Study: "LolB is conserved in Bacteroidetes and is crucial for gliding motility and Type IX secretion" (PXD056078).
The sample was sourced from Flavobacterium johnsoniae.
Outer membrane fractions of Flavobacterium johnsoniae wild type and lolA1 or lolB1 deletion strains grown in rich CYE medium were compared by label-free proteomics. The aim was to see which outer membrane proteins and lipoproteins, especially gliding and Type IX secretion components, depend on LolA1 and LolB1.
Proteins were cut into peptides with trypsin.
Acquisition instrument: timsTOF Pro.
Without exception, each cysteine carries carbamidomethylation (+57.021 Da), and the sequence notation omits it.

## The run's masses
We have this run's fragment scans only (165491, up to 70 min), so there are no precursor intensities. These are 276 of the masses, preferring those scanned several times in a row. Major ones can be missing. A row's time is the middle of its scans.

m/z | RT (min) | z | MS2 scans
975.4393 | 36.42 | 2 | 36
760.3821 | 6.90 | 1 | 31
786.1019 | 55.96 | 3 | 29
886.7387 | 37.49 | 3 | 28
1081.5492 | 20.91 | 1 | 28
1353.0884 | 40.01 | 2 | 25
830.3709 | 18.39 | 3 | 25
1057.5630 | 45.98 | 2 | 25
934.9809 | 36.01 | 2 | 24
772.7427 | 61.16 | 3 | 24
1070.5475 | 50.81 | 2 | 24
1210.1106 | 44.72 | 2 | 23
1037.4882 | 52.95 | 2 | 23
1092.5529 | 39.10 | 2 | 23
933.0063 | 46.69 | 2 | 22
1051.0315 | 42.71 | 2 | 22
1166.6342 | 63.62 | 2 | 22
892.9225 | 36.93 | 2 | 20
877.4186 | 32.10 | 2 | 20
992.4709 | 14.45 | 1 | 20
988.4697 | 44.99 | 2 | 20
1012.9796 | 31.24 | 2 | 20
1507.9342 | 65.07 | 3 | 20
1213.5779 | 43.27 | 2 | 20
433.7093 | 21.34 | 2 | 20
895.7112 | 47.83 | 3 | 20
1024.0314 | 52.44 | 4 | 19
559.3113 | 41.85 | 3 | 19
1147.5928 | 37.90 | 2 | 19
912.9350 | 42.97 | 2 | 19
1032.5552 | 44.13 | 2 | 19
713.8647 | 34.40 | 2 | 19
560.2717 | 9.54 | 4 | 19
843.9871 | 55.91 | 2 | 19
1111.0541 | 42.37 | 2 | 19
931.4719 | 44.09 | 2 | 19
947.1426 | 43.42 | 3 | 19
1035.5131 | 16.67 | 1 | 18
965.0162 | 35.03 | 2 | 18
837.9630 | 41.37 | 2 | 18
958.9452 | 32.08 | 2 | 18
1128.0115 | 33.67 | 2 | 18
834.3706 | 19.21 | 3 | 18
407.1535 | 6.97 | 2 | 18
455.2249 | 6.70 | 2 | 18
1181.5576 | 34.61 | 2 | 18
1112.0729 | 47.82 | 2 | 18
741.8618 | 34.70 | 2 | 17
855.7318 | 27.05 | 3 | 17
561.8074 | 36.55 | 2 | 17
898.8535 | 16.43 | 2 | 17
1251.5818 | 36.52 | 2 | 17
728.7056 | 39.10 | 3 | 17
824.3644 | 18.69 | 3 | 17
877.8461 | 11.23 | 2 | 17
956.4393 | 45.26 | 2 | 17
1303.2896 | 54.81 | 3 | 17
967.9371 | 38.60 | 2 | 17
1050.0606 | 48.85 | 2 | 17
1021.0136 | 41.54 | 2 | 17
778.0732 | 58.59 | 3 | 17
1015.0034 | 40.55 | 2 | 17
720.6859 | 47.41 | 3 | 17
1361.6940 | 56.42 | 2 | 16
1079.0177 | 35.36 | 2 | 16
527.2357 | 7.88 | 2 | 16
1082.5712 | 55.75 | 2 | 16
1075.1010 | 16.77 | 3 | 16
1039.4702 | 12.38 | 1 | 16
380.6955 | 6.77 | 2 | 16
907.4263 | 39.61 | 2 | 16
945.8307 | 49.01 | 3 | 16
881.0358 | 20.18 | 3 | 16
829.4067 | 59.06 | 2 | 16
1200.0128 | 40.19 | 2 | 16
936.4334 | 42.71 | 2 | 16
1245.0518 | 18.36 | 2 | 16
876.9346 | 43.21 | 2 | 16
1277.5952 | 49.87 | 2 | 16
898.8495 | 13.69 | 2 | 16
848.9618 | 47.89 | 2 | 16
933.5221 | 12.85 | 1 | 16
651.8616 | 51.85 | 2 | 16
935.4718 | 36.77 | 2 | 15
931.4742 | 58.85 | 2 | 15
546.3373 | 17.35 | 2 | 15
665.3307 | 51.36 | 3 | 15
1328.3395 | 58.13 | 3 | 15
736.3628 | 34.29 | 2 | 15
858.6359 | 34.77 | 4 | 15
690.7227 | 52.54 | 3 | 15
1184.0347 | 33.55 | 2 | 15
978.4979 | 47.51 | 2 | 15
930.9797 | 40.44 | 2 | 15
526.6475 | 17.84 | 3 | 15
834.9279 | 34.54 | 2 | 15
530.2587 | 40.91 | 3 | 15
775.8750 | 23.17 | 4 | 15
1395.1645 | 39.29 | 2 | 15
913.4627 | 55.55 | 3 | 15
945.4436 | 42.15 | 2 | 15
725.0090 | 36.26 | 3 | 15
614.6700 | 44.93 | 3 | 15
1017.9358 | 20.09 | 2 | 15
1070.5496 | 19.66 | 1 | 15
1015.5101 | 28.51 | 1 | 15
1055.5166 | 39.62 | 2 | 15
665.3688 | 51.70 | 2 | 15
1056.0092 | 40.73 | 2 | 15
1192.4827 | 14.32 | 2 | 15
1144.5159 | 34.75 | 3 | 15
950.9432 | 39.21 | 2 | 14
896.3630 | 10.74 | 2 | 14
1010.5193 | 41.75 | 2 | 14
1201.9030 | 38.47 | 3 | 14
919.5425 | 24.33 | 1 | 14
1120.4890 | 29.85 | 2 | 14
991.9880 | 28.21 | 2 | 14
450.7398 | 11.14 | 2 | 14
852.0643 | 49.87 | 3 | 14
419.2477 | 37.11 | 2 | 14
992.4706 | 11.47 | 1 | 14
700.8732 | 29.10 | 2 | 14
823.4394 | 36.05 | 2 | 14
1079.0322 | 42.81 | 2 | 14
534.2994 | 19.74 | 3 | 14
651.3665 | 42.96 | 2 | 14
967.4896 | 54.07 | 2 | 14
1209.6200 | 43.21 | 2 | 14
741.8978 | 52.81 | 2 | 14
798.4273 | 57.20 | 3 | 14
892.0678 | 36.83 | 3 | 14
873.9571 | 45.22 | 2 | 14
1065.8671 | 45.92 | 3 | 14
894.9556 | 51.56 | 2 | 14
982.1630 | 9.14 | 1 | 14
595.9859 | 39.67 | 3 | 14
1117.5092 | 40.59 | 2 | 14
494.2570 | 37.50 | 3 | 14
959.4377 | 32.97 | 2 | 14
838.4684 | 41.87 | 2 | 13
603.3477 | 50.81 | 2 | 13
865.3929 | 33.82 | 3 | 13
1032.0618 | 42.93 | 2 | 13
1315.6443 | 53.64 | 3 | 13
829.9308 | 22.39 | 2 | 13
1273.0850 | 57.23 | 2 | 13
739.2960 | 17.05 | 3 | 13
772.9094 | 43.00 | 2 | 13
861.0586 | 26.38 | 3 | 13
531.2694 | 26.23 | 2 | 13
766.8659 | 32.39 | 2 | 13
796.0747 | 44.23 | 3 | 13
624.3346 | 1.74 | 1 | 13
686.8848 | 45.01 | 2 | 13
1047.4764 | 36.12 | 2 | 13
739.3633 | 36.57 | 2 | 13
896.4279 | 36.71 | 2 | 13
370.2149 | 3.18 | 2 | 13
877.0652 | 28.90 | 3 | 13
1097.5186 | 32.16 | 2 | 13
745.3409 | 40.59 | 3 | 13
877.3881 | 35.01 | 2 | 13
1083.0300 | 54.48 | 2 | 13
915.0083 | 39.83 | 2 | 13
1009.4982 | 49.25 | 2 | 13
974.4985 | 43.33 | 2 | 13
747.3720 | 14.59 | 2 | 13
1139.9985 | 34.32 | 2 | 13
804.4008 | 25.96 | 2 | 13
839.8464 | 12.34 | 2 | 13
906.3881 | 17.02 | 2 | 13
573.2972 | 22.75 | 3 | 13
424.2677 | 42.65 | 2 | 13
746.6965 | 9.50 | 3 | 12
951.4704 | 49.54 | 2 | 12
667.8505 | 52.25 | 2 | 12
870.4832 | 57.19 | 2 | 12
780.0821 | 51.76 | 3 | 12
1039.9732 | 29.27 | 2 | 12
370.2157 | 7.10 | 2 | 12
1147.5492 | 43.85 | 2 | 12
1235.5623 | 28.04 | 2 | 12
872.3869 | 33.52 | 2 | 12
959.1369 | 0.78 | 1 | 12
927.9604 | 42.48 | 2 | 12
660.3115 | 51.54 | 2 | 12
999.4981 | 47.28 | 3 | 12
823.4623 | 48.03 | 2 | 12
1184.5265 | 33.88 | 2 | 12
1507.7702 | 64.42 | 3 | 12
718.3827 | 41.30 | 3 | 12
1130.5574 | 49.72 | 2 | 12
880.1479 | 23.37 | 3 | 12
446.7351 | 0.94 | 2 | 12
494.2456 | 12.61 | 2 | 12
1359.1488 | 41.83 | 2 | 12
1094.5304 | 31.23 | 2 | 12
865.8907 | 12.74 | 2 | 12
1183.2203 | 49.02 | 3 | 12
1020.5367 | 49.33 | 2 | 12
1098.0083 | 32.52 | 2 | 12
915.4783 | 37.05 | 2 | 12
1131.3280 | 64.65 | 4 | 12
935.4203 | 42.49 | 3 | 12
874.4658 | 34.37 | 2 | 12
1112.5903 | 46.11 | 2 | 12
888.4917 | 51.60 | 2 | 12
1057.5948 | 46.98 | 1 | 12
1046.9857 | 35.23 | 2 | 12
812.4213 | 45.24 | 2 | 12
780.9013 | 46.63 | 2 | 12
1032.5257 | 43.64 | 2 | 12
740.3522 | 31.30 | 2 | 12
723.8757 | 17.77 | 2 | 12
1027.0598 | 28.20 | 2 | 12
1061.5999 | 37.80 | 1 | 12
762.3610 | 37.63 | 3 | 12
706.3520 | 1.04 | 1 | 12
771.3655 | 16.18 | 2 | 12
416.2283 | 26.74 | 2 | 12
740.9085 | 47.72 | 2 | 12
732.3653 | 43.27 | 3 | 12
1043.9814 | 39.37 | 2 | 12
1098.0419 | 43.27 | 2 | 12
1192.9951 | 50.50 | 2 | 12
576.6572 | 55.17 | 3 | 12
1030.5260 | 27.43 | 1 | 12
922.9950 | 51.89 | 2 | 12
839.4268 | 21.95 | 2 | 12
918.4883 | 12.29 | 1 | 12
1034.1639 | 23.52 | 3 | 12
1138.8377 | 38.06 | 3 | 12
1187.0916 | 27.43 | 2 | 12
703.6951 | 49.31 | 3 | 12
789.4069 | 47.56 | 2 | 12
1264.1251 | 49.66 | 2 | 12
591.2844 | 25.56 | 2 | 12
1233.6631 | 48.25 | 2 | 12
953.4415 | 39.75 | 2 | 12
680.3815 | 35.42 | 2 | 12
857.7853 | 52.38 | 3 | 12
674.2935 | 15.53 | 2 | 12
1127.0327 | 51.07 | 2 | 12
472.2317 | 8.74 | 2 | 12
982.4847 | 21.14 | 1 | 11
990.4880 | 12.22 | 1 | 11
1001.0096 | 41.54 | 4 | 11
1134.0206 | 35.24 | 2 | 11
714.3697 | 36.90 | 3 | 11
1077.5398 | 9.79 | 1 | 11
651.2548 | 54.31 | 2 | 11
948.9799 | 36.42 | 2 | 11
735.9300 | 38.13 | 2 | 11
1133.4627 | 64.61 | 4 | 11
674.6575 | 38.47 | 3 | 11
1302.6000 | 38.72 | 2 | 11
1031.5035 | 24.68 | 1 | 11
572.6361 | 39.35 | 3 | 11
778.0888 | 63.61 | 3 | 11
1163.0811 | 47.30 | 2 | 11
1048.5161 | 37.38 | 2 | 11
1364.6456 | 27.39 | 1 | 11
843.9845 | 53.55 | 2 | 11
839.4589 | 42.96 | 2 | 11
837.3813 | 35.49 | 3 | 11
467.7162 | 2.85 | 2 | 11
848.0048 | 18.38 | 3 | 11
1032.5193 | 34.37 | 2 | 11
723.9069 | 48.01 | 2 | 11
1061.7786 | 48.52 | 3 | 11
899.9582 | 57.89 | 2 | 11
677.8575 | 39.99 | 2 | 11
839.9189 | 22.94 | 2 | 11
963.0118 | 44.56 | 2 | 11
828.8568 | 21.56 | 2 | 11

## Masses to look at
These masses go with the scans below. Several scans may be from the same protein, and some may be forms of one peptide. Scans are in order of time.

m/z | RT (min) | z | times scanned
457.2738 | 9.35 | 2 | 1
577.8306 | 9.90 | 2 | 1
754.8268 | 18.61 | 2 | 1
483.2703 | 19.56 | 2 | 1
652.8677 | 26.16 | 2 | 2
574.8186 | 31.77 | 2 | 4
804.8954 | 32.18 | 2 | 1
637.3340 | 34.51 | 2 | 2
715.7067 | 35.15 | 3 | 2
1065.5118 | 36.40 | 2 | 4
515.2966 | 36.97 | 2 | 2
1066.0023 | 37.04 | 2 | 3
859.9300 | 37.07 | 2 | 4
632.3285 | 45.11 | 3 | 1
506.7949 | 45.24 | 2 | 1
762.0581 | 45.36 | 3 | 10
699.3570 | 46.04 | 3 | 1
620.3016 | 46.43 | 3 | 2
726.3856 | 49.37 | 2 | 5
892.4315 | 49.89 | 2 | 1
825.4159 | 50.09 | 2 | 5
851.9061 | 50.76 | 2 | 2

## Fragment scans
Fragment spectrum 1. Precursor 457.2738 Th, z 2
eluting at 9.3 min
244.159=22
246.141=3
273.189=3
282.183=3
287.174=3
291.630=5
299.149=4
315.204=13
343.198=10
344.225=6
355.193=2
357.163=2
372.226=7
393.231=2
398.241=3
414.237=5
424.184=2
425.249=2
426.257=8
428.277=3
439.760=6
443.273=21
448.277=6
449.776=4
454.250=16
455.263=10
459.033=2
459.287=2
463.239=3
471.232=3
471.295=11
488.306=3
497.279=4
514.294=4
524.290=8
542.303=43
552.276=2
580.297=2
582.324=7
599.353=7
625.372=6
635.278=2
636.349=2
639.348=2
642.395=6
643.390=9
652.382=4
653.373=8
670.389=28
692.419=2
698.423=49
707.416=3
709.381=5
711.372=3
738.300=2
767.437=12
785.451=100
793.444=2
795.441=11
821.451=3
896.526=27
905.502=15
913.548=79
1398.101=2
Proposed sequence: KSGVVQAPK
P(correct): 99%
Alternative assignments: n/a
From: Dihydrolipoamide acetyltransferase component of pyruvate dehydrogenase complex (Fjoh_4988, A5F9X8)
Assignments: 785.45 (y_8); 913.55 (parent); 698.42 (y_7); 670.39 (b_7); 315.20 (y_3); 767.44 (b_8); 471.30 (b_5); 343.20 (int(SGVV)); 599.35 (b_6); 582.32 (b_6-NH3); 372.23 (b_4); 448.28 (parent-H2O²⁺); 642.40 (a_7); 652.38 (b_7-H2O); 398.24 (int(VVQA)); 425.25 (y_4-H2O); 393.23 (y_8²⁺)

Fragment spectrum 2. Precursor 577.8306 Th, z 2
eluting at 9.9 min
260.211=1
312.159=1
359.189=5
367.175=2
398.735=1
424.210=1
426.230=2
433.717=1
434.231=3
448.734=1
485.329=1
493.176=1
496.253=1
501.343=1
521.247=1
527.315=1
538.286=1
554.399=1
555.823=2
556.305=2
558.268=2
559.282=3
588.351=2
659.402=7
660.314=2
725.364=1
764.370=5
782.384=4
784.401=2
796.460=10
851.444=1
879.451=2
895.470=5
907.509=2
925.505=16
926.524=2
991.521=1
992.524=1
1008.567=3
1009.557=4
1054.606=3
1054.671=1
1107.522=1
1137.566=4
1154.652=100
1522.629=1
Proposed sequence: TKEHASQILK
P(correct): 99%
Alternative assignments: n/a
From: thioredoxin-dependent peroxiredoxin (SAMN05444388_105186, A0A1M7BMG6)
Assignments: 1154.65 (parent); 925.51 (y_8); 796.46 (y_7); 659.40 (y_6); 764.37 (b_7-H2O); 359.19 (b_3); 895.47 (b_8); 782.38 (b_7); 1008.57 (b_9); 907.51 (y_8-H2O); 496.25 (b_4); 501.34 (y_4); 527.32 (y_9²⁺); 992.52 (b_9-NH3+i); 991.52 (b_9-NH3); 398.74 (y_7²⁺)

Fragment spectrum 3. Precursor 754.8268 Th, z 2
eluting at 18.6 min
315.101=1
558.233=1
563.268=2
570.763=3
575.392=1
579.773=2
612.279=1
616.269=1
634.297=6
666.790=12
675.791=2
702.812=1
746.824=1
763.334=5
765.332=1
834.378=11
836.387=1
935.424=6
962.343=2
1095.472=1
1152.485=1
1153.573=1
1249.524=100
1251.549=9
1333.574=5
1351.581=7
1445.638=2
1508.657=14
Proposed sequence: ASTPGCTAEACDLR
P(correct): 99%
Alternative assignments: n/a
From: thioredoxin-dependent peroxiredoxin (SAMN05444388_105186, A0A1M7BMG6)
Assignments: 1249.52 (y_11); 666.79 (y_12-H2O²⁺); 834.38 (y_7); 634.30 (y_5); 935.42 (y_8); 763.33 (y_6); 1333.57 (y_12-NH3); 675.79 (y_12²⁺); 563.27 (y_4); 1152.49 (y_10); 616.27 (y_11-H2O²⁺); 1095.47 (y_9)

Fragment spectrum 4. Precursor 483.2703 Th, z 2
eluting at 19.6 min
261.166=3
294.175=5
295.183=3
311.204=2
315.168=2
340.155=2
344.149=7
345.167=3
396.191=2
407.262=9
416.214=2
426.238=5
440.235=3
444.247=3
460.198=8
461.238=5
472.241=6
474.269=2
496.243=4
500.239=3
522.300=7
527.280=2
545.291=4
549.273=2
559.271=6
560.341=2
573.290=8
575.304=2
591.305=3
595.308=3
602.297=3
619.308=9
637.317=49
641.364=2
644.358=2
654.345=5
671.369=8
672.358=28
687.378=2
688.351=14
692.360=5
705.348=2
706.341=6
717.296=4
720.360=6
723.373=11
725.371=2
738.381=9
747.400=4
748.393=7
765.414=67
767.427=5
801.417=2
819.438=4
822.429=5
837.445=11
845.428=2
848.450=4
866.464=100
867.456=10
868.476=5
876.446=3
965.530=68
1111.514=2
Proposed sequence: VTKDDIFK
P(correct): 99%
Alternative assignments: n/a
From: Dihydrolipoamide acetyltransferase component of pyruvate dehydrogenase complex (Fjoh_4988, A5F9X8)
Assignments: 866.46 (y_7); 965.53 (parent); 765.41 (y_6); 637.32 (y_5); 672.36 (b_6); 619.31 (y_5-H2O); 407.26 (y_3); 344.15 (int(DDI)); 748.39 (y_6-NH3); 522.30 (y_4); 559.27 (b_5); 472.24 (int(KDDI)); 654.35 (b_6-H2O); 426.24 (b_4-H2O); 819.44 (b_7); 848.45 (y_7-H2O); 747.40 (y_6-H2O); 444.25 (b_4); 474.27 (parent-H2O²⁺); 311.20 (b_3-H2O); 801.42 (b_7-H2O)
Probably co-isolated: KIQVSDFK, 2+, precursor 482.78. Ions: 496.24 (y_4); 595.31 (y_5); 671.37 (b_6); 723.37 (y_6)

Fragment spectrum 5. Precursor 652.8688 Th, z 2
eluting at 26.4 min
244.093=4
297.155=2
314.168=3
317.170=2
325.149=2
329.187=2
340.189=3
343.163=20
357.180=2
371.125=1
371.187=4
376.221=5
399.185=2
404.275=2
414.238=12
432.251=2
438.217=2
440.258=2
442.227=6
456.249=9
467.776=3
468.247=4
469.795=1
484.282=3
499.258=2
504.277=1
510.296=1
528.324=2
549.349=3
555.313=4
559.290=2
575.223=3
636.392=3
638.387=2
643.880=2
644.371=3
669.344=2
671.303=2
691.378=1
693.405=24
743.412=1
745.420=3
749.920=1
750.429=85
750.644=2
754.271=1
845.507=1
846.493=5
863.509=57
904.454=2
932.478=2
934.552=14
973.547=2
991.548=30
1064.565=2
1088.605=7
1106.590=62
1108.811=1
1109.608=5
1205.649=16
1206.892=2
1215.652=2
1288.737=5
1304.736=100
Proposed sequence: VVDGALGGSFVKR
P(correct): 99%
Alternative assignments: n/a
From: Dihydrolipoamide acetyltransferase component of pyruvate dehydrogenase complex (Fjoh_4988, A5F9X8)
Assignments: 1304.74 (parent); 750.43 (y_7); 1106.59 (y_11); 863.51 (y_8); 693.41 (y_6); 343.16 (int(VDGA)); 1205.65 (y_12); 934.55 (y_9); 1088.61 (y_11-H2O); 442.23 (b_5); 846.49 (y_8-NH3); 244.09 (int(DGA)); 371.19 (b_4); 555.31 (b_6); 636.39 (y_5); 549.35 (y_4); 314.17 (b_3); 467.78 (y_9²⁺); 432.25 (y_8²⁺); 973.55 (y_10-H2O); 669.34 (b_8); 845.51 (y_8-H2O)

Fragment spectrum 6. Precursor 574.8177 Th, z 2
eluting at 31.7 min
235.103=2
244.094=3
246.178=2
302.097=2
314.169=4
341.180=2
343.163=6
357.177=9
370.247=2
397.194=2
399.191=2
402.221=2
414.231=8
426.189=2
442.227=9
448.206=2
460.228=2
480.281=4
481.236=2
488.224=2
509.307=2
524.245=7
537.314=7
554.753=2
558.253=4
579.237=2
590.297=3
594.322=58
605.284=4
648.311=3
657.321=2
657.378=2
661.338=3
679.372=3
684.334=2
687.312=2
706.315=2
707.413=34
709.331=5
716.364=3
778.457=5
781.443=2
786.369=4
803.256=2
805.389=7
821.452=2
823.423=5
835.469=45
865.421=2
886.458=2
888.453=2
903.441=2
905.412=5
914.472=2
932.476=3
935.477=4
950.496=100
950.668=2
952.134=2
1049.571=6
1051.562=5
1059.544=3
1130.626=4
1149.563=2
Compared with scan 5, this peptide measures about 156.10 Da lighter. Shared peaks include scan 5's b_3 and b_5. Shifted by that mass: scan 5's y_5 to 480.28 (y_4 here), y_7 to 594.32 (y_6 here), y_8 to 707.41 (y_7 here), y_9 to 778.46 (y_8 here), y_11 to 950.50 (y_10 here).
Proposed sequence: VVDGALGGSFVK
P(correct): 99%
Alternative assignments: n/a
From: Dihydrolipoamide acetyltransferase component of pyruvate dehydrogenase complex (Fjoh_4988, A5F9X8)
Assignments: 950.50 (y_10); 594.32 (y_6); 835.47 (y_9); 707.41 (y_7); 442.23 (b_5); 357.18 (int(DGAL)); 414.23 (a_5); 1049.57 (y_11); 343.16 (int(VDGA)); 778.46 (y_8); 314.17 (b_3); 480.28 (y_4); 932.48 (y_10-H2O); 244.09 (int(DGA)); 246.18 (y_2); 903.44 (b_10)

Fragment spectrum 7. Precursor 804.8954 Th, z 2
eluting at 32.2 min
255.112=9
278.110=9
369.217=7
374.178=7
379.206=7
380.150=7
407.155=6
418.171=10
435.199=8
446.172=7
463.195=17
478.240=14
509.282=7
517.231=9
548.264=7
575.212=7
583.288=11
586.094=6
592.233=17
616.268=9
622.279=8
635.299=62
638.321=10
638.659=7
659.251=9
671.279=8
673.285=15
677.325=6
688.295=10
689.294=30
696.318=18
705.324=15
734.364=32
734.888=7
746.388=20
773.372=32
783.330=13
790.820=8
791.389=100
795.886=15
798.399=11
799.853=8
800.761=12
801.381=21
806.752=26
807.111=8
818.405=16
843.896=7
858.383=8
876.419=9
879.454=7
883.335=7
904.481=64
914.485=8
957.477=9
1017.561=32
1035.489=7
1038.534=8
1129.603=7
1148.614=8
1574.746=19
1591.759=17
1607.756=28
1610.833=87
Proposed sequence: ANNYELLGVSADSQK
P(correct): 99%
Alternative assignments: n/a
From: thioredoxin-dependent peroxiredoxin (SAMN05444388_105186, A0A1M7BMG6)
Assignments: 791.39 (y_8); 904.48 (y_9); 635.30 (y_6); 773.37 (y_8-H2O); 1017.56 (y_10); 734.36 (y_7); 801.38 (b_7-NH3); 592.23 (b_5); 463.20 (b_4); 818.41 (b_7); 795.89 (parent-H2O²⁺); 705.32 (b_6); 688.30 (b_6-NH3); 957.48 (b_9-NH3); 435.20 (a_4); 858.38 (b_8-NH3); 548.26 (y_5); 509.28 (y_10²⁺); 446.17 (b_4-NH3); 575.21 (b_5-NH3); 677.33 (a_6); 407.16 (int(NYE))

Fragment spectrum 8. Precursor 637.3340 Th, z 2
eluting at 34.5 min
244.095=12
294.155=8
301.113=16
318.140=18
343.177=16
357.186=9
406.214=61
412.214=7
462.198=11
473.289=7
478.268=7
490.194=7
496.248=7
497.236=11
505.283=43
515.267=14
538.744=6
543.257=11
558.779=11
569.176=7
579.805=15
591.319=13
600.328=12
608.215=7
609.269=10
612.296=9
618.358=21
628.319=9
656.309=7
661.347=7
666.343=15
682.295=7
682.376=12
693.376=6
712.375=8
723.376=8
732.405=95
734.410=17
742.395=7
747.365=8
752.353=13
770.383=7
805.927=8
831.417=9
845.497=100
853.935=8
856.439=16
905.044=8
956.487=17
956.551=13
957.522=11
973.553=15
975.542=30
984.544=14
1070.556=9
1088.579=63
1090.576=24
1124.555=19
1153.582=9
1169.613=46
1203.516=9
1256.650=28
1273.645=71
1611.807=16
Proposed sequence: NADQLNLVGMAK
P(correct): 99%
Alternative assignments: n/a
From: Dihydrolipoamide acetyltransferase component of pyruvate dehydrogenase complex (Fjoh_4988, A5F9X8)
Assignments: 845.50 (y_8); 732.41 (y_7); 1088.58 (y_10); 406.21 (y_4); 505.28 (y_5); 618.36 (y_6); 301.11 (b_3); 973.55 (y_9); 752.35 (b_7-NH3); 628.32 (parent-H2O²⁺); 1070.56 (y_10-H2O); 656.31 (b_6)

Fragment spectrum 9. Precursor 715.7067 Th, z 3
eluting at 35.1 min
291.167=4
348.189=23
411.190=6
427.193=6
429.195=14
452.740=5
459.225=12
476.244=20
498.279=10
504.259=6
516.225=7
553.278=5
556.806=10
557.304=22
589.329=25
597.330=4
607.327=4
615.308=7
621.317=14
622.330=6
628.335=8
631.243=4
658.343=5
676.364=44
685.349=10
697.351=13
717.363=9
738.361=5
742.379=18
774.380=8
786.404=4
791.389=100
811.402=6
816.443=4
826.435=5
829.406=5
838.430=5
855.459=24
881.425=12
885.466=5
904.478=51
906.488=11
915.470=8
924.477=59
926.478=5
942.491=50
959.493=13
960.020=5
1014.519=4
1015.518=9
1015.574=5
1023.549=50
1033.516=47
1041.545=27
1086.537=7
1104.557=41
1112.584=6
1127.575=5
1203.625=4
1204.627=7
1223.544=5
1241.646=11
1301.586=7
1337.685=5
Proposed sequence: NIAKEEGISVAELDSIQGSGK
P(correct): 99%
Alternative assignments: n/a
From: Dihydrolipoamide acetyltransferase component of pyruvate dehydrogenase complex (Fjoh_4988, A5F9X8)
Assignments: 791.39 (y_8); 924.48 (b_9-H2O); 904.48 (y_9); 1023.55 (b_10-H2O); 942.49 (b_9); 1033.52 (y_10); 676.36 (y_7); 1104.56 (y_11); 1041.55 (b_10); 589.33 (y_6); 855.46 (b_8); 348.19 (y_4); 476.24 (y_5); 742.38 (b_7); 621.32 (b_12²⁺); 959.49 (y_19²⁺); 459.23 (y_5-NH3); 1241.65 (b_12); 685.35 (b_6); 556.81 (b_11²⁺); 1015.52 (y_10-H2O); 915.47 (y_18-NH3²⁺); 1086.54 (y_11-H2O); 1112.58 (b_11); 452.74 (y_9²⁺); 826.44 (b_16-H2O²⁺); 838.43 (b_8-NH3); 1337.69 (b_13-NH3); 658.34 (y_7-H2O); 1203.63 (y_12); 291.17 (y_3); 786.40 (y_16-H2O²⁺)

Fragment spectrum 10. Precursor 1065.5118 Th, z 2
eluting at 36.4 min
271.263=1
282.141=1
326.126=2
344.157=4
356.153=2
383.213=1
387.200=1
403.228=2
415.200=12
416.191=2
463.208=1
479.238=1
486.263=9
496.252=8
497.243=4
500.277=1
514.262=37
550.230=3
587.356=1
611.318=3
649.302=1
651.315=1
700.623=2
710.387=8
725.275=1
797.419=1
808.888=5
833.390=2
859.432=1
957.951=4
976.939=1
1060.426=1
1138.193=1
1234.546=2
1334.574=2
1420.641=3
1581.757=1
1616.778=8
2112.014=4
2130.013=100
Proposed sequence: SQQAVPVSVNGGDEIVEMDR
P(correct): 99%
Alternative assignments: n/a
From: Dihydrolipoamide acetyltransferase component of pyruvate dehydrogenase complex (Fjoh_4988, A5F9X8)
Assignments: 2130.01 (parent); 514.26 (b_5); 415.20 (b_4); 1616.78 (y_15); 710.39 (b_7); 496.25 (b_5-H2O); 808.89 (y_15²⁺); 344.16 (b_3); 497.24 (b_5-NH3); 611.32 (b_6); 550.23 (y_4); 1420.64 (y_13); 1234.55 (y_11); 649.30 (y_5); 387.20 (a_4); 797.42 (b_8)

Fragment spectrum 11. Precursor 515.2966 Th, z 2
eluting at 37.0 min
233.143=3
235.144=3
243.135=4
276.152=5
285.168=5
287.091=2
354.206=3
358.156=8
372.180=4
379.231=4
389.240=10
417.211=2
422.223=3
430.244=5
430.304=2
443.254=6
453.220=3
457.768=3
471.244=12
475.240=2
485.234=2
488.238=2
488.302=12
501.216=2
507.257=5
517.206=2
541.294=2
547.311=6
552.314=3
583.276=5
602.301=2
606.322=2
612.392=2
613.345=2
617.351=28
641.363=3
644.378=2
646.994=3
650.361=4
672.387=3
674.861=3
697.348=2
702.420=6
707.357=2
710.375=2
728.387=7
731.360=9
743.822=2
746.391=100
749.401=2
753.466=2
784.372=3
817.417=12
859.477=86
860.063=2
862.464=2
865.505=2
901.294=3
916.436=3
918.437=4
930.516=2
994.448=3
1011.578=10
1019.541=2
Proposed sequence: GIIEEVIEK
P(correct): 99%
Alternative assignments: n/a
From: thioredoxin-dependent peroxiredoxin (SAMN05444388_105186, A0A1M7BMG6)
Assignments: 746.39 (y_6); 859.48 (y_7); 617.35 (y_5); 488.30 (y_4); 471.24 (int(IEEV)); 389.24 (y_3); 728.39 (y_6-H2O); 430.24 (y_7²⁺); 276.15 (y_2); 243.14 (int(IE)); 641.36 (b_6)

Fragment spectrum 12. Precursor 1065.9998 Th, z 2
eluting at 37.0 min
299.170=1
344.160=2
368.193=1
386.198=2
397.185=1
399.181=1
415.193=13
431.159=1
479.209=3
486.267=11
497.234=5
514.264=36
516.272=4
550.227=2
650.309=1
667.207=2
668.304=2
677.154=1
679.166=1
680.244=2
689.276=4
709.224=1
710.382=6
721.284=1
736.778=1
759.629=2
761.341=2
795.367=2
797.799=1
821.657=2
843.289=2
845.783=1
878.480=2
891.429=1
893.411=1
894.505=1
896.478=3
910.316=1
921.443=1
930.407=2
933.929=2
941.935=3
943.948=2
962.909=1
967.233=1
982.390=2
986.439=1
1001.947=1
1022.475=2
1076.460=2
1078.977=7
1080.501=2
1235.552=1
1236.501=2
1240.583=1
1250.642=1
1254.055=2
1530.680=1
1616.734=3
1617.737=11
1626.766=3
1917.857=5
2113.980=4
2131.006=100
Relative to scan 10, this peptide measures about 0.98 Da heavier. Shared peaks include that scan's b_3, b_4, b_5, b_7 and y_4. Shifted by that mass: scan 10's y_15 to 1617.74.
Proposed sequence: SQQAVPVSVN(deam)GGDEIVEMDR
P(correct): 75%
Alternative assignments: n/a
From: Dihydrolipoamide acetyltransferase component of pyruvate dehydrogenase complex (Fjoh_4988, A5F9X8), if the peptide is right
Assignments: 2131.01 (parent); 514.26 (b_5); 415.19 (b_4); 486.27 (a_5); 1617.74 (y_15); 710.38 (b_7); 497.23 (b_5-NH3); 896.48 (b_9); 344.16 (b_3); 550.23 (y_4); 878.48 (b_9-H2O); 1022.48 (y_19²⁺); 299.17 (int(QAV)); 397.19 (b_4-H2O); 891.43 (y_7); 1240.58 (b_13)

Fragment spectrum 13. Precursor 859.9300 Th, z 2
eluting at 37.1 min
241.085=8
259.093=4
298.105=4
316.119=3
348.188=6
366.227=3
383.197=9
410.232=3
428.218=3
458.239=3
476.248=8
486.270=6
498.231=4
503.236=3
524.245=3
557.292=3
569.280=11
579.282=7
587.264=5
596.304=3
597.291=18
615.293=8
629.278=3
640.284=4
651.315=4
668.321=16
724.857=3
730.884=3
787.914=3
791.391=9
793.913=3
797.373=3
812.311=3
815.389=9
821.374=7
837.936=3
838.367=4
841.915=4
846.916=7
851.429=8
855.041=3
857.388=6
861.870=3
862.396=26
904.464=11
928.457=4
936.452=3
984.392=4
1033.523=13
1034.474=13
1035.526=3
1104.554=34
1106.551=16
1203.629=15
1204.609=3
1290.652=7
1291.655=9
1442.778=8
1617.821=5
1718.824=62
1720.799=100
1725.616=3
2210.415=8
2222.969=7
Compared with scan 9, this peptide measures about 426.25 Da lighter. Recurring here: that scan's y_4, y_5, y_8, y_9, y_10, y_11 and y_12. Shifted by that mass: that scan's b_6 to 259.09 (b_2 here), b_7 to 316.12 (b_3 here), b_10 to 615.29 (b_6 here), b_12 to 815.39 (b_8 here).
Proposed sequence: EEGISVAELDSIQGSGK
P(correct): 99%
Alternative assignments: n/a
From: Dihydrolipoamide acetyltransferase component of pyruvate dehydrogenase complex (Fjoh_4988, A5F9X8)
Assignments: 1104.55 (y_11); 597.29 (b_6-H2O); 668.32 (b_7-H2O); 1203.63 (y_12); 1033.52 (y_10); 904.46 (y_9); 1291.66 (y_13+i); 815.39 (b_8); 791.39 (y_8); 241.09 (b_2-H2O); 851.43 (parent-NH3²⁺); 476.25 (y_5); 615.29 (b_6); 1290.65 (y_13); 348.19 (y_4); 259.09 (b_2); 298.11 (b_3-H2O); 928.46 (b_9); 316.12 (b_3); 730.88 (y_15²⁺); 797.37 (b_8-H2O); 458.24 (y_5-H2O)

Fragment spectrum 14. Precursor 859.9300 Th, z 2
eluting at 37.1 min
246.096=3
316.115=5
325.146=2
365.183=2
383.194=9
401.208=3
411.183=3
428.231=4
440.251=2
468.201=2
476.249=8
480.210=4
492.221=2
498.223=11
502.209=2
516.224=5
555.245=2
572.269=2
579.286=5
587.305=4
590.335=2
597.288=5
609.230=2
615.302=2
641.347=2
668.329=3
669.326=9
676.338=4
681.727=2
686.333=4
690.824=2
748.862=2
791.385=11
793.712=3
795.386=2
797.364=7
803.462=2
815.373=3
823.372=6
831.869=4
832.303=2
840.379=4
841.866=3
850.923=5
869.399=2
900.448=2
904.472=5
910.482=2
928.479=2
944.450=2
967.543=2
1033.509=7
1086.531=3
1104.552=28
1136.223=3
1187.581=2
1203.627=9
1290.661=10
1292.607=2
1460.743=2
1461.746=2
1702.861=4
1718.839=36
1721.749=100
Same precursor as scan 13 and at about the same time. Shared peaks include scan 13's b_8, y_5, y_8, y_9, y_10, y_11, y_12 and y_13.
Proposed sequence: EEGISVAELDSIQGSGK
P(correct): 99%
Alternative assignments: n/a
From: Dihydrolipoamide acetyltransferase component of pyruvate dehydrogenase complex (Fjoh_4988, A5F9X8)
Assignments: 1718.84 (parent); 1104.55 (y_11); 791.39 (y_8); 498.22 (b_5-H2O); 1290.66 (y_13); 1203.63 (y_12); 476.25 (y_5); 1033.51 (y_10); 797.36 (b_8-H2O); 850.92 (parent-H2O²⁺); 516.22 (b_5); 904.47 (y_9); 597.29 (b_6-H2O); 316.12 (b_3); 587.31 (a_6); 686.33 (b_7); 815.37 (b_8); 668.33 (b_7-H2O); 411.18 (b_4-H2O); 1086.53 (y_11-H2O); 1461.75 (y_15+i); 1460.74 (y_15); 615.30 (b_6); 928.48 (b_9)

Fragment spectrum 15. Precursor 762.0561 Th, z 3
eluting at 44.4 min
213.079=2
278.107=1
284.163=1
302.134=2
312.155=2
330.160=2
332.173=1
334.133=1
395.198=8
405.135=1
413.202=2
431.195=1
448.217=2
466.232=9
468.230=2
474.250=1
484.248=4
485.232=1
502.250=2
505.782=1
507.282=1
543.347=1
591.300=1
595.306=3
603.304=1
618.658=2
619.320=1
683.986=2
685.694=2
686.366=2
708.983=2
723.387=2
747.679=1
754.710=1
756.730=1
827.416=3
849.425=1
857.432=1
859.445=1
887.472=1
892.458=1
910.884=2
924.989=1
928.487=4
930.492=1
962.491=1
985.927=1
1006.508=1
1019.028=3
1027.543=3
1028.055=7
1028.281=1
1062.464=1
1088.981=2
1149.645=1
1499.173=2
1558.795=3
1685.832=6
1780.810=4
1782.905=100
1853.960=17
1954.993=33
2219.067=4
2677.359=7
Proposed sequence: ETVTAPQDFAGSDKFFSPLVK
P(correct): 90%
Alternative assignments: n/a
From: Dihydrolipoamide acetyltransferase component of pyruvate dehydrogenase complex (Fjoh_4988, A5F9X8)
Assignments: 1782.91 (y_16); 1954.99 (y_18); 1853.96 (y_17); 1685.83 (y_15); 484.25 (b_5-H2O); 1027.54 (y_19²⁺); 1019.03 (y_19-NH3²⁺); 330.16 (b_3); 312.16 (b_3-H2O); 413.20 (b_4-H2O); 502.25 (b_5); 1149.65 (y_10-H2O); 543.35 (y_5)

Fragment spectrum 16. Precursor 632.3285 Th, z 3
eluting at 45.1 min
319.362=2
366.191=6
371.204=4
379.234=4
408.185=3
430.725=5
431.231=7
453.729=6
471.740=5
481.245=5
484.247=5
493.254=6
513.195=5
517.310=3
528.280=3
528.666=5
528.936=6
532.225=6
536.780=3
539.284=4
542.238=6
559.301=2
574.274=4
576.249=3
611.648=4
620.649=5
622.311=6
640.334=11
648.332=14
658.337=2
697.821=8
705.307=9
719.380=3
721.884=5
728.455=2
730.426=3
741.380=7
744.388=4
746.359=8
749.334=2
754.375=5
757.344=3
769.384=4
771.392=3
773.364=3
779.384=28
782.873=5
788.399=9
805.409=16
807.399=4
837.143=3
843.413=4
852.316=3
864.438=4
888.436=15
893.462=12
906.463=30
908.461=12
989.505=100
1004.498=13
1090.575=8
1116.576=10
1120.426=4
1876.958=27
Proposed sequence: EGEKLTFTPIMMEAVAK
P(correct): 90%
Alternative assignments: n/a
From: Dihydrolipoamide acetyltransferase component of pyruvate dehydrogenase complex (Fjoh_4988, A5F9X8)
Assignments: 989.51 (y_9); 906.46 (b_8); 779.38 (y_7); 805.41 (b_7); 888.44 (b_8-H2O); 648.33 (y_6); 640.33 (b_6-H2O); 1116.58 (b_10); 1090.58 (y_10); 493.25 (b_9-H2O²⁺); 453.73 (b_8²⁺); 754.38 (b_13²⁺); 539.28 (b_5-H2O); 536.78 (y_10-H2O²⁺); 658.34 (b_6)

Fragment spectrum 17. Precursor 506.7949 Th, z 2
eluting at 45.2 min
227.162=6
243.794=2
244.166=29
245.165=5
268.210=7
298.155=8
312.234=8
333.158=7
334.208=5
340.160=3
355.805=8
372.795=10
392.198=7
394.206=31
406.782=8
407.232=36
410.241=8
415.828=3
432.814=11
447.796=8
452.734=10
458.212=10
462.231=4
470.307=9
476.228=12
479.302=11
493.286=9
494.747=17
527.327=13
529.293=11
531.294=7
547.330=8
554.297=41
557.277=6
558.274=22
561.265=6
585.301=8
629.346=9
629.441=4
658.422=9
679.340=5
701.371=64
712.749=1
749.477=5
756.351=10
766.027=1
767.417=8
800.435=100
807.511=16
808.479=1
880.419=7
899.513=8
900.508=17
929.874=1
Proposed sequence: LVVFFYPK
P(correct): 99%
Alternative assignments: n/a
From: thioredoxin-dependent peroxiredoxin (SAMN05444388_105186, A0A1M7BMG6)
Assignments: 800.44 (y_6); 701.37 (y_5); 554.30 (y_4); 407.23 (y_3); 244.17 (y_2); 458.21 (int(FFY)); 493.29 (int(VVFF)); 899.51 (y_7); 312.23 (b_3); 557.28 (int(VFFY))

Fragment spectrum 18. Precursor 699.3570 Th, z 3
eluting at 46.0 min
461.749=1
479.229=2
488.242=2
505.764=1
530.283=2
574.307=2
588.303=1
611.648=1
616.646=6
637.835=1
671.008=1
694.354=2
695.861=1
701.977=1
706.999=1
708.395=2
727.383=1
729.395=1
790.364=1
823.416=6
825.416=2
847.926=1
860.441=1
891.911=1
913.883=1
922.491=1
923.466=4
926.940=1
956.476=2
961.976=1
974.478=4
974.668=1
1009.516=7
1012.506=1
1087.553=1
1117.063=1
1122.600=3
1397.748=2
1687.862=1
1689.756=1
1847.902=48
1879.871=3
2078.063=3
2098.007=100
Proposed sequence: ALKDFPGMNISVDGDYIIK
P(correct): 90%
Alternative assignments: n/a
From: Dihydrolipoamide acetyltransferase component of pyruvate dehydrogenase complex (Fjoh_4988, A5F9X8)
Assignments: 1009.52 (y_9); 823.42 (y_7); 974.48 (b_9); 1122.60 (y_10); 708.40 (y_6); 479.23 (b_9-NH3²⁺); 956.48 (y_17²⁺); 461.75 (y_8²⁺); 922.49 (y_8); 729.40 (b_7); 1087.55 (b_10); 860.44 (b_8)

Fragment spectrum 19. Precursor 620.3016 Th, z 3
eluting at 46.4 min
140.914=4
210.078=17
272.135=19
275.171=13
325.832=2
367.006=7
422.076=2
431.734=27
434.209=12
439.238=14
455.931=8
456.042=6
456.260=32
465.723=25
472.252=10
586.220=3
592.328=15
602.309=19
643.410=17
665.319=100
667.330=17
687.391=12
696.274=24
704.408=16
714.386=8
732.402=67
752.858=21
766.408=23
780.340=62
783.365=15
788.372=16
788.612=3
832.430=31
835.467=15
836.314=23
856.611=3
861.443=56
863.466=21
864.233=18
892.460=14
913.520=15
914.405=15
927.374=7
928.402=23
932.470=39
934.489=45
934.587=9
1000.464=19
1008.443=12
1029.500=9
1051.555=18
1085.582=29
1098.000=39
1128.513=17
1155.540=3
Proposed sequence: RVAEYLEAFDVERDF
P(correct): 90%
Alternative assignments: n/a
From: Dihydrolipoamide acetyltransferase component of pyruvate dehydrogenase complex (Fjoh_4988, A5F9X8)
Assignments: 665.32 (y_5); 732.40 (b_6); 780.34 (y_6); 861.44 (b_7); 932.47 (b_8); 456.26 (b_4); 704.41 (a_6); 439.24 (b_4-NH3); 714.39 (b_6-H2O)

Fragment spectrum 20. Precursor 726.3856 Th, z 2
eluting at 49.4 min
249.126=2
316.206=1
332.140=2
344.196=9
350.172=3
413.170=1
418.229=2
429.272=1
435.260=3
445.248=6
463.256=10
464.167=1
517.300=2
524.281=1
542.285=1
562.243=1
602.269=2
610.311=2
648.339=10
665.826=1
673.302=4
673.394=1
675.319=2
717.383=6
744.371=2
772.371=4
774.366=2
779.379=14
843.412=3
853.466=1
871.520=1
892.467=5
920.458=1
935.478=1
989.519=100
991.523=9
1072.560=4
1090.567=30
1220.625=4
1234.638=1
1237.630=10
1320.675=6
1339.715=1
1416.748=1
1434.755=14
Compared with scan 16, the neutral mass is about 443.21 Da lighter. Shared peaks include that scan's y_6, y_7, y_9 and y_10. Shifted by that mass: that scan's b_8 to 463.26 (b_4 here).
Proposed sequence: LTFTPIMMEAVAK
P(correct): 99%
Alternative assignments: n/a
From: Dihydrolipoamide acetyltransferase component of pyruvate dehydrogenase complex (Fjoh_4988, A5F9X8)
Assignments: 989.52 (y_9); 1090.57 (y_10); 779.38 (y_7); 1237.63 (y_11); 648.34 (y_6); 463.26 (b_4); 344.20 (b_3-H2O); 445.25 (b_4-H2O); 717.38 (parent-H2O²⁺); 1320.68 (y_12-H2O); 892.47 (y_8); 673.30 (int(PIMMEA)); 1072.56 (y_10-H2O); 350.17 (int(TFT)); 435.26 (a_4); 249.13 (int(TF)); 602.27 (int(PIMME)); 610.31 (y_11-H2O²⁺); 517.30 (y_5); 673.39 (b_6); 935.48 (b_8)

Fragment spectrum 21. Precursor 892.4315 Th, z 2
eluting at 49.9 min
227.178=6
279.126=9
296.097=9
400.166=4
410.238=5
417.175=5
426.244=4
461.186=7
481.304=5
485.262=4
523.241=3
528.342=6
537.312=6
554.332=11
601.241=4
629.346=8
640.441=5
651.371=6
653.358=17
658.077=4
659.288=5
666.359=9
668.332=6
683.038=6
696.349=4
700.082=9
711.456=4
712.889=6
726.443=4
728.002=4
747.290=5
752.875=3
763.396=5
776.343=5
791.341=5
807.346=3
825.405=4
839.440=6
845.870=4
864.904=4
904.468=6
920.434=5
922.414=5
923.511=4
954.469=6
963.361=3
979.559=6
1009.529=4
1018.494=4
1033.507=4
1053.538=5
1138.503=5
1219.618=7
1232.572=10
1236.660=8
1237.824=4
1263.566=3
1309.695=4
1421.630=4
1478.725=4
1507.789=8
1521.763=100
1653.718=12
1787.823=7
Proposed sequence: DFPGMNISVDGDYIIK
P(correct): 90%
Alternative assignments: n/a
From: Dihydrolipoamide acetyltransferase component of pyruvate dehydrogenase complex (Fjoh_4988, A5F9X8)
Assignments: 1521.76 (y_14); 1236.66 (y_11); 1219.62 (y_11-NH3); 904.47 (y_8-H2O); 651.37 (y_5); 417.18 (b_4); 400.17 (int(PGMN)); 1009.53 (y_9); 752.88 (y_14-NH3²⁺)

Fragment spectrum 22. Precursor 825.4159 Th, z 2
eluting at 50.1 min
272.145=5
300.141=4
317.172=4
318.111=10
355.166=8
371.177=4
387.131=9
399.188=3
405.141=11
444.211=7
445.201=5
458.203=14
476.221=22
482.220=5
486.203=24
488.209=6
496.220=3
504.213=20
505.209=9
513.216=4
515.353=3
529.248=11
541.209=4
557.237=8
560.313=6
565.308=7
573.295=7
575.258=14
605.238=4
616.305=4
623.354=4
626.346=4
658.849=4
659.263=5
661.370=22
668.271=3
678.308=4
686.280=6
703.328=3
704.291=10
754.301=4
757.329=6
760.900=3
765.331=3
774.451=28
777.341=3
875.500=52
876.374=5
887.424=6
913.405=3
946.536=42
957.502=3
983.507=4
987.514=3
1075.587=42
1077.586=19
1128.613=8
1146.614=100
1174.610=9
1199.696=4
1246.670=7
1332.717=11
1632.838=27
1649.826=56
Proposed sequence: MGESVAEATITNWLK
P(correct): 99%
Alternative assignments: n/a
From: Dihydrolipoamide acetyltransferase component of pyruvate dehydrogenase complex (Fjoh_4988, A5F9X8)
Assignments: 1146.61 (y_10); 1649.83 (parent); 875.50 (y_7); 1075.59 (y_9); 946.54 (y_8); 774.45 (y_6); 486.20 (b_5-H2O); 661.37 (y_5); 476.22 (a_5); 504.21 (b_5); 575.26 (b_6); 405.14 (b_4); 1332.72 (y_12); 318.11 (b_3); 704.29 (b_7); 387.13 (b_4-H2O); 1128.61 (y_10-H2O); 557.24 (b_6-H2O); 565.31 (y_10-NH3²⁺); 686.28 (b_7-H2O); 757.33 (b_8-H2O); 560.31 (y_4); 876.37 (b_9); 623.35 (y_11²⁺)

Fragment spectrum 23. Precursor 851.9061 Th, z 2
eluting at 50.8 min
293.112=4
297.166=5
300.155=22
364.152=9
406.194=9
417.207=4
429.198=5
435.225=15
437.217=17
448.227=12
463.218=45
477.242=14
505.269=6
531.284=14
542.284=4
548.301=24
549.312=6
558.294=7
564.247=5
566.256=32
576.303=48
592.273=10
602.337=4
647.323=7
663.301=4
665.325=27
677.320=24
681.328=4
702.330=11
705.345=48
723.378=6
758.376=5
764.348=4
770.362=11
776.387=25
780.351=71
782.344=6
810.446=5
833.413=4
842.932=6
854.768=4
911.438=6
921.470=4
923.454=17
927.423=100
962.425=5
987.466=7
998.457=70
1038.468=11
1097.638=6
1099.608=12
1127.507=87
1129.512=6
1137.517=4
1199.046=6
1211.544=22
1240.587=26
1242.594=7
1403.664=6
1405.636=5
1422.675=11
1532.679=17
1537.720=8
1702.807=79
Compared with scan 19, this peptide measures about 156.09 Da lighter. Shared peaks include that scan's y_5 and y_6. Shifted by that mass: that scan's b_6 to 576.30 (b_5 here), b_7 to 705.35 (b_6 here), b_8 to 776.39 (b_7 here).
Proposed sequence: VAEYLEAFDVERDF
P(correct): 99%
Alternative assignments: n/a
From: Dihydrolipoamide acetyltransferase component of pyruvate dehydrogenase complex (Fjoh_4988, A5F9X8)
Assignments: 927.42 (y_7); 1127.51 (y_9); 780.35 (y_6); 998.46 (y_8); 576.30 (b_5); 705.35 (b_6); 463.22 (b_4); 566.26 (y_4); 665.33 (y_5); 1240.59 (y_10); 776.39 (b_7); 300.16 (b_3); 1532.68 (y_12); 437.22 (y_3); 923.45 (b_8); 435.23 (a_4); 1038.47 (b_9); 702.33 (y_11²⁺); 1422.68 (b_12); 364.15 (int(AEY)); 406.19 (int(EYL)); 1537.72 (b_13); 647.32 (y_5-H2O); 558.29 (b_5-H2O); 1403.66 (y_11); 758.38 (b_7-H2O); 564.25 (y_9²⁺); 293.11 (int(EY))

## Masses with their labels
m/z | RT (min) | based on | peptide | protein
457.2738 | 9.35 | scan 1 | KSGVVQAPK | Dihydrolipoamide acetyltransferase component of pyruvate dehydrogenase complex (A5F9X8)
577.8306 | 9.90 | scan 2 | TKEHASQILK | thioredoxin-dependent peroxiredoxin (A0A1M7BMG6)
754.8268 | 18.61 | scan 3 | ASTPGCTAEACDLR | thioredoxin-dependent peroxiredoxin (A0A1M7BMG6)
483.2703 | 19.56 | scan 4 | VTKDDIFK | Dihydrolipoamide acetyltransferase component of pyruvate dehydrogenase complex (A5F9X8)
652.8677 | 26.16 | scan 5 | VVDGALGGSFVKR | Dihydrolipoamide acetyltransferase component of pyruvate dehydrogenase complex (A5F9X8)
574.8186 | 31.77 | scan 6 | VVDGALGGSFVK | Dihydrolipoamide acetyltransferase component of pyruvate dehydrogenase complex (A5F9X8)
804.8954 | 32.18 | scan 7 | ANNYELLGVSADSQK | thioredoxin-dependent peroxiredoxin (A0A1M7BMG6)
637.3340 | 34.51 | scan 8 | NADQLNLVGMAK | Dihydrolipoamide acetyltransferase component of pyruvate dehydrogenase complex (A5F9X8)
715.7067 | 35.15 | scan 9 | NIAKEEGISVAELDSIQGSGK | Dihydrolipoamide acetyltransferase component of pyruvate dehydrogenase complex (A5F9X8)
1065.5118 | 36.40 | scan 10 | SQQAVPVSVNGGDEIVEMDR | Dihydrolipoamide acetyltransferase component of pyruvate dehydrogenase complex (A5F9X8)
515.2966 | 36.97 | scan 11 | GIIEEVIEK | thioredoxin-dependent peroxiredoxin (A0A1M7BMG6)
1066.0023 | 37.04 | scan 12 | SQQAVPVSVN(deam)GGDEIVEMDR (uncertain) | Dihydrolipoamide acetyltransferase component of pyruvate dehydrogenase complex (A5F9X8), if the peptide is right
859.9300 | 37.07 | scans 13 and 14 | EEGISVAELDSIQGSGK | Dihydrolipoamide acetyltransferase component of pyruvate dehydrogenase complex (A5F9X8)
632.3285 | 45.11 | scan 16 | EGEKLTFTPIMMEAVAK | Dihydrolipoamide acetyltransferase component of pyruvate dehydrogenase complex (A5F9X8)
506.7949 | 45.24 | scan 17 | LVVFFYPK | thioredoxin-dependent peroxiredoxin (A0A1M7BMG6)
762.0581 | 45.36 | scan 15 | ETVTAPQDFAGSDKFFSPLVK | Dihydrolipoamide acetyltransferase component of pyruvate dehydrogenase complex (A5F9X8)
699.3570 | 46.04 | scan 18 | ALKDFPGMNISVDGDYIIK | Dihydrolipoamide acetyltransferase component of pyruvate dehydrogenase complex (A5F9X8)
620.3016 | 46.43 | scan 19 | RVAEYLEAFDVERDF | Dihydrolipoamide acetyltransferase component of pyruvate dehydrogenase complex (A5F9X8)
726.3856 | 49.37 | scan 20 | LTFTPIMMEAVAK | Dihydrolipoamide acetyltransferase component of pyruvate dehydrogenase complex (A5F9X8)
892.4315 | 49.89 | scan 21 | DFPGMNISVDGDYIIK | Dihydrolipoamide acetyltransferase component of pyruvate dehydrogenase complex (A5F9X8)
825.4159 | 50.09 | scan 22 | MGESVAEATITNWLK | Dihydrolipoamide acetyltransferase component of pyruvate dehydrogenase complex (A5F9X8)
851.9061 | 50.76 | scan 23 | VAEYLEAFDVERDF | Dihydrolipoamide acetyltransferase component of pyruvate dehydrogenase complex (A5F9X8)

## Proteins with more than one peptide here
- Scans 1, 4, 5, 6, 8, 9, 10, 13, 14, 15, 16, 18, 19, 20, 21, 22 and 23: 16 peptides of Dihydrolipoamide acetyltransferase component of pyruvate dehydrogenase complex (Fjoh_4988, A5F9X8). These scans cover residues 11-25, 111-152, 156-163, 169-177, 206-225, 270-305, 329-340 and 425-451 of its 451 residues. Scan 12 may belong here too.
- Scans 2, 3, 7, 11 and 17: 5 peptides of thioredoxin-dependent peroxiredoxin (SAMN05444388_105186, A0A1M7BMG6). These scans cover residues 33-54, 62-76, 130-138 and 141-150 of its 150 residues.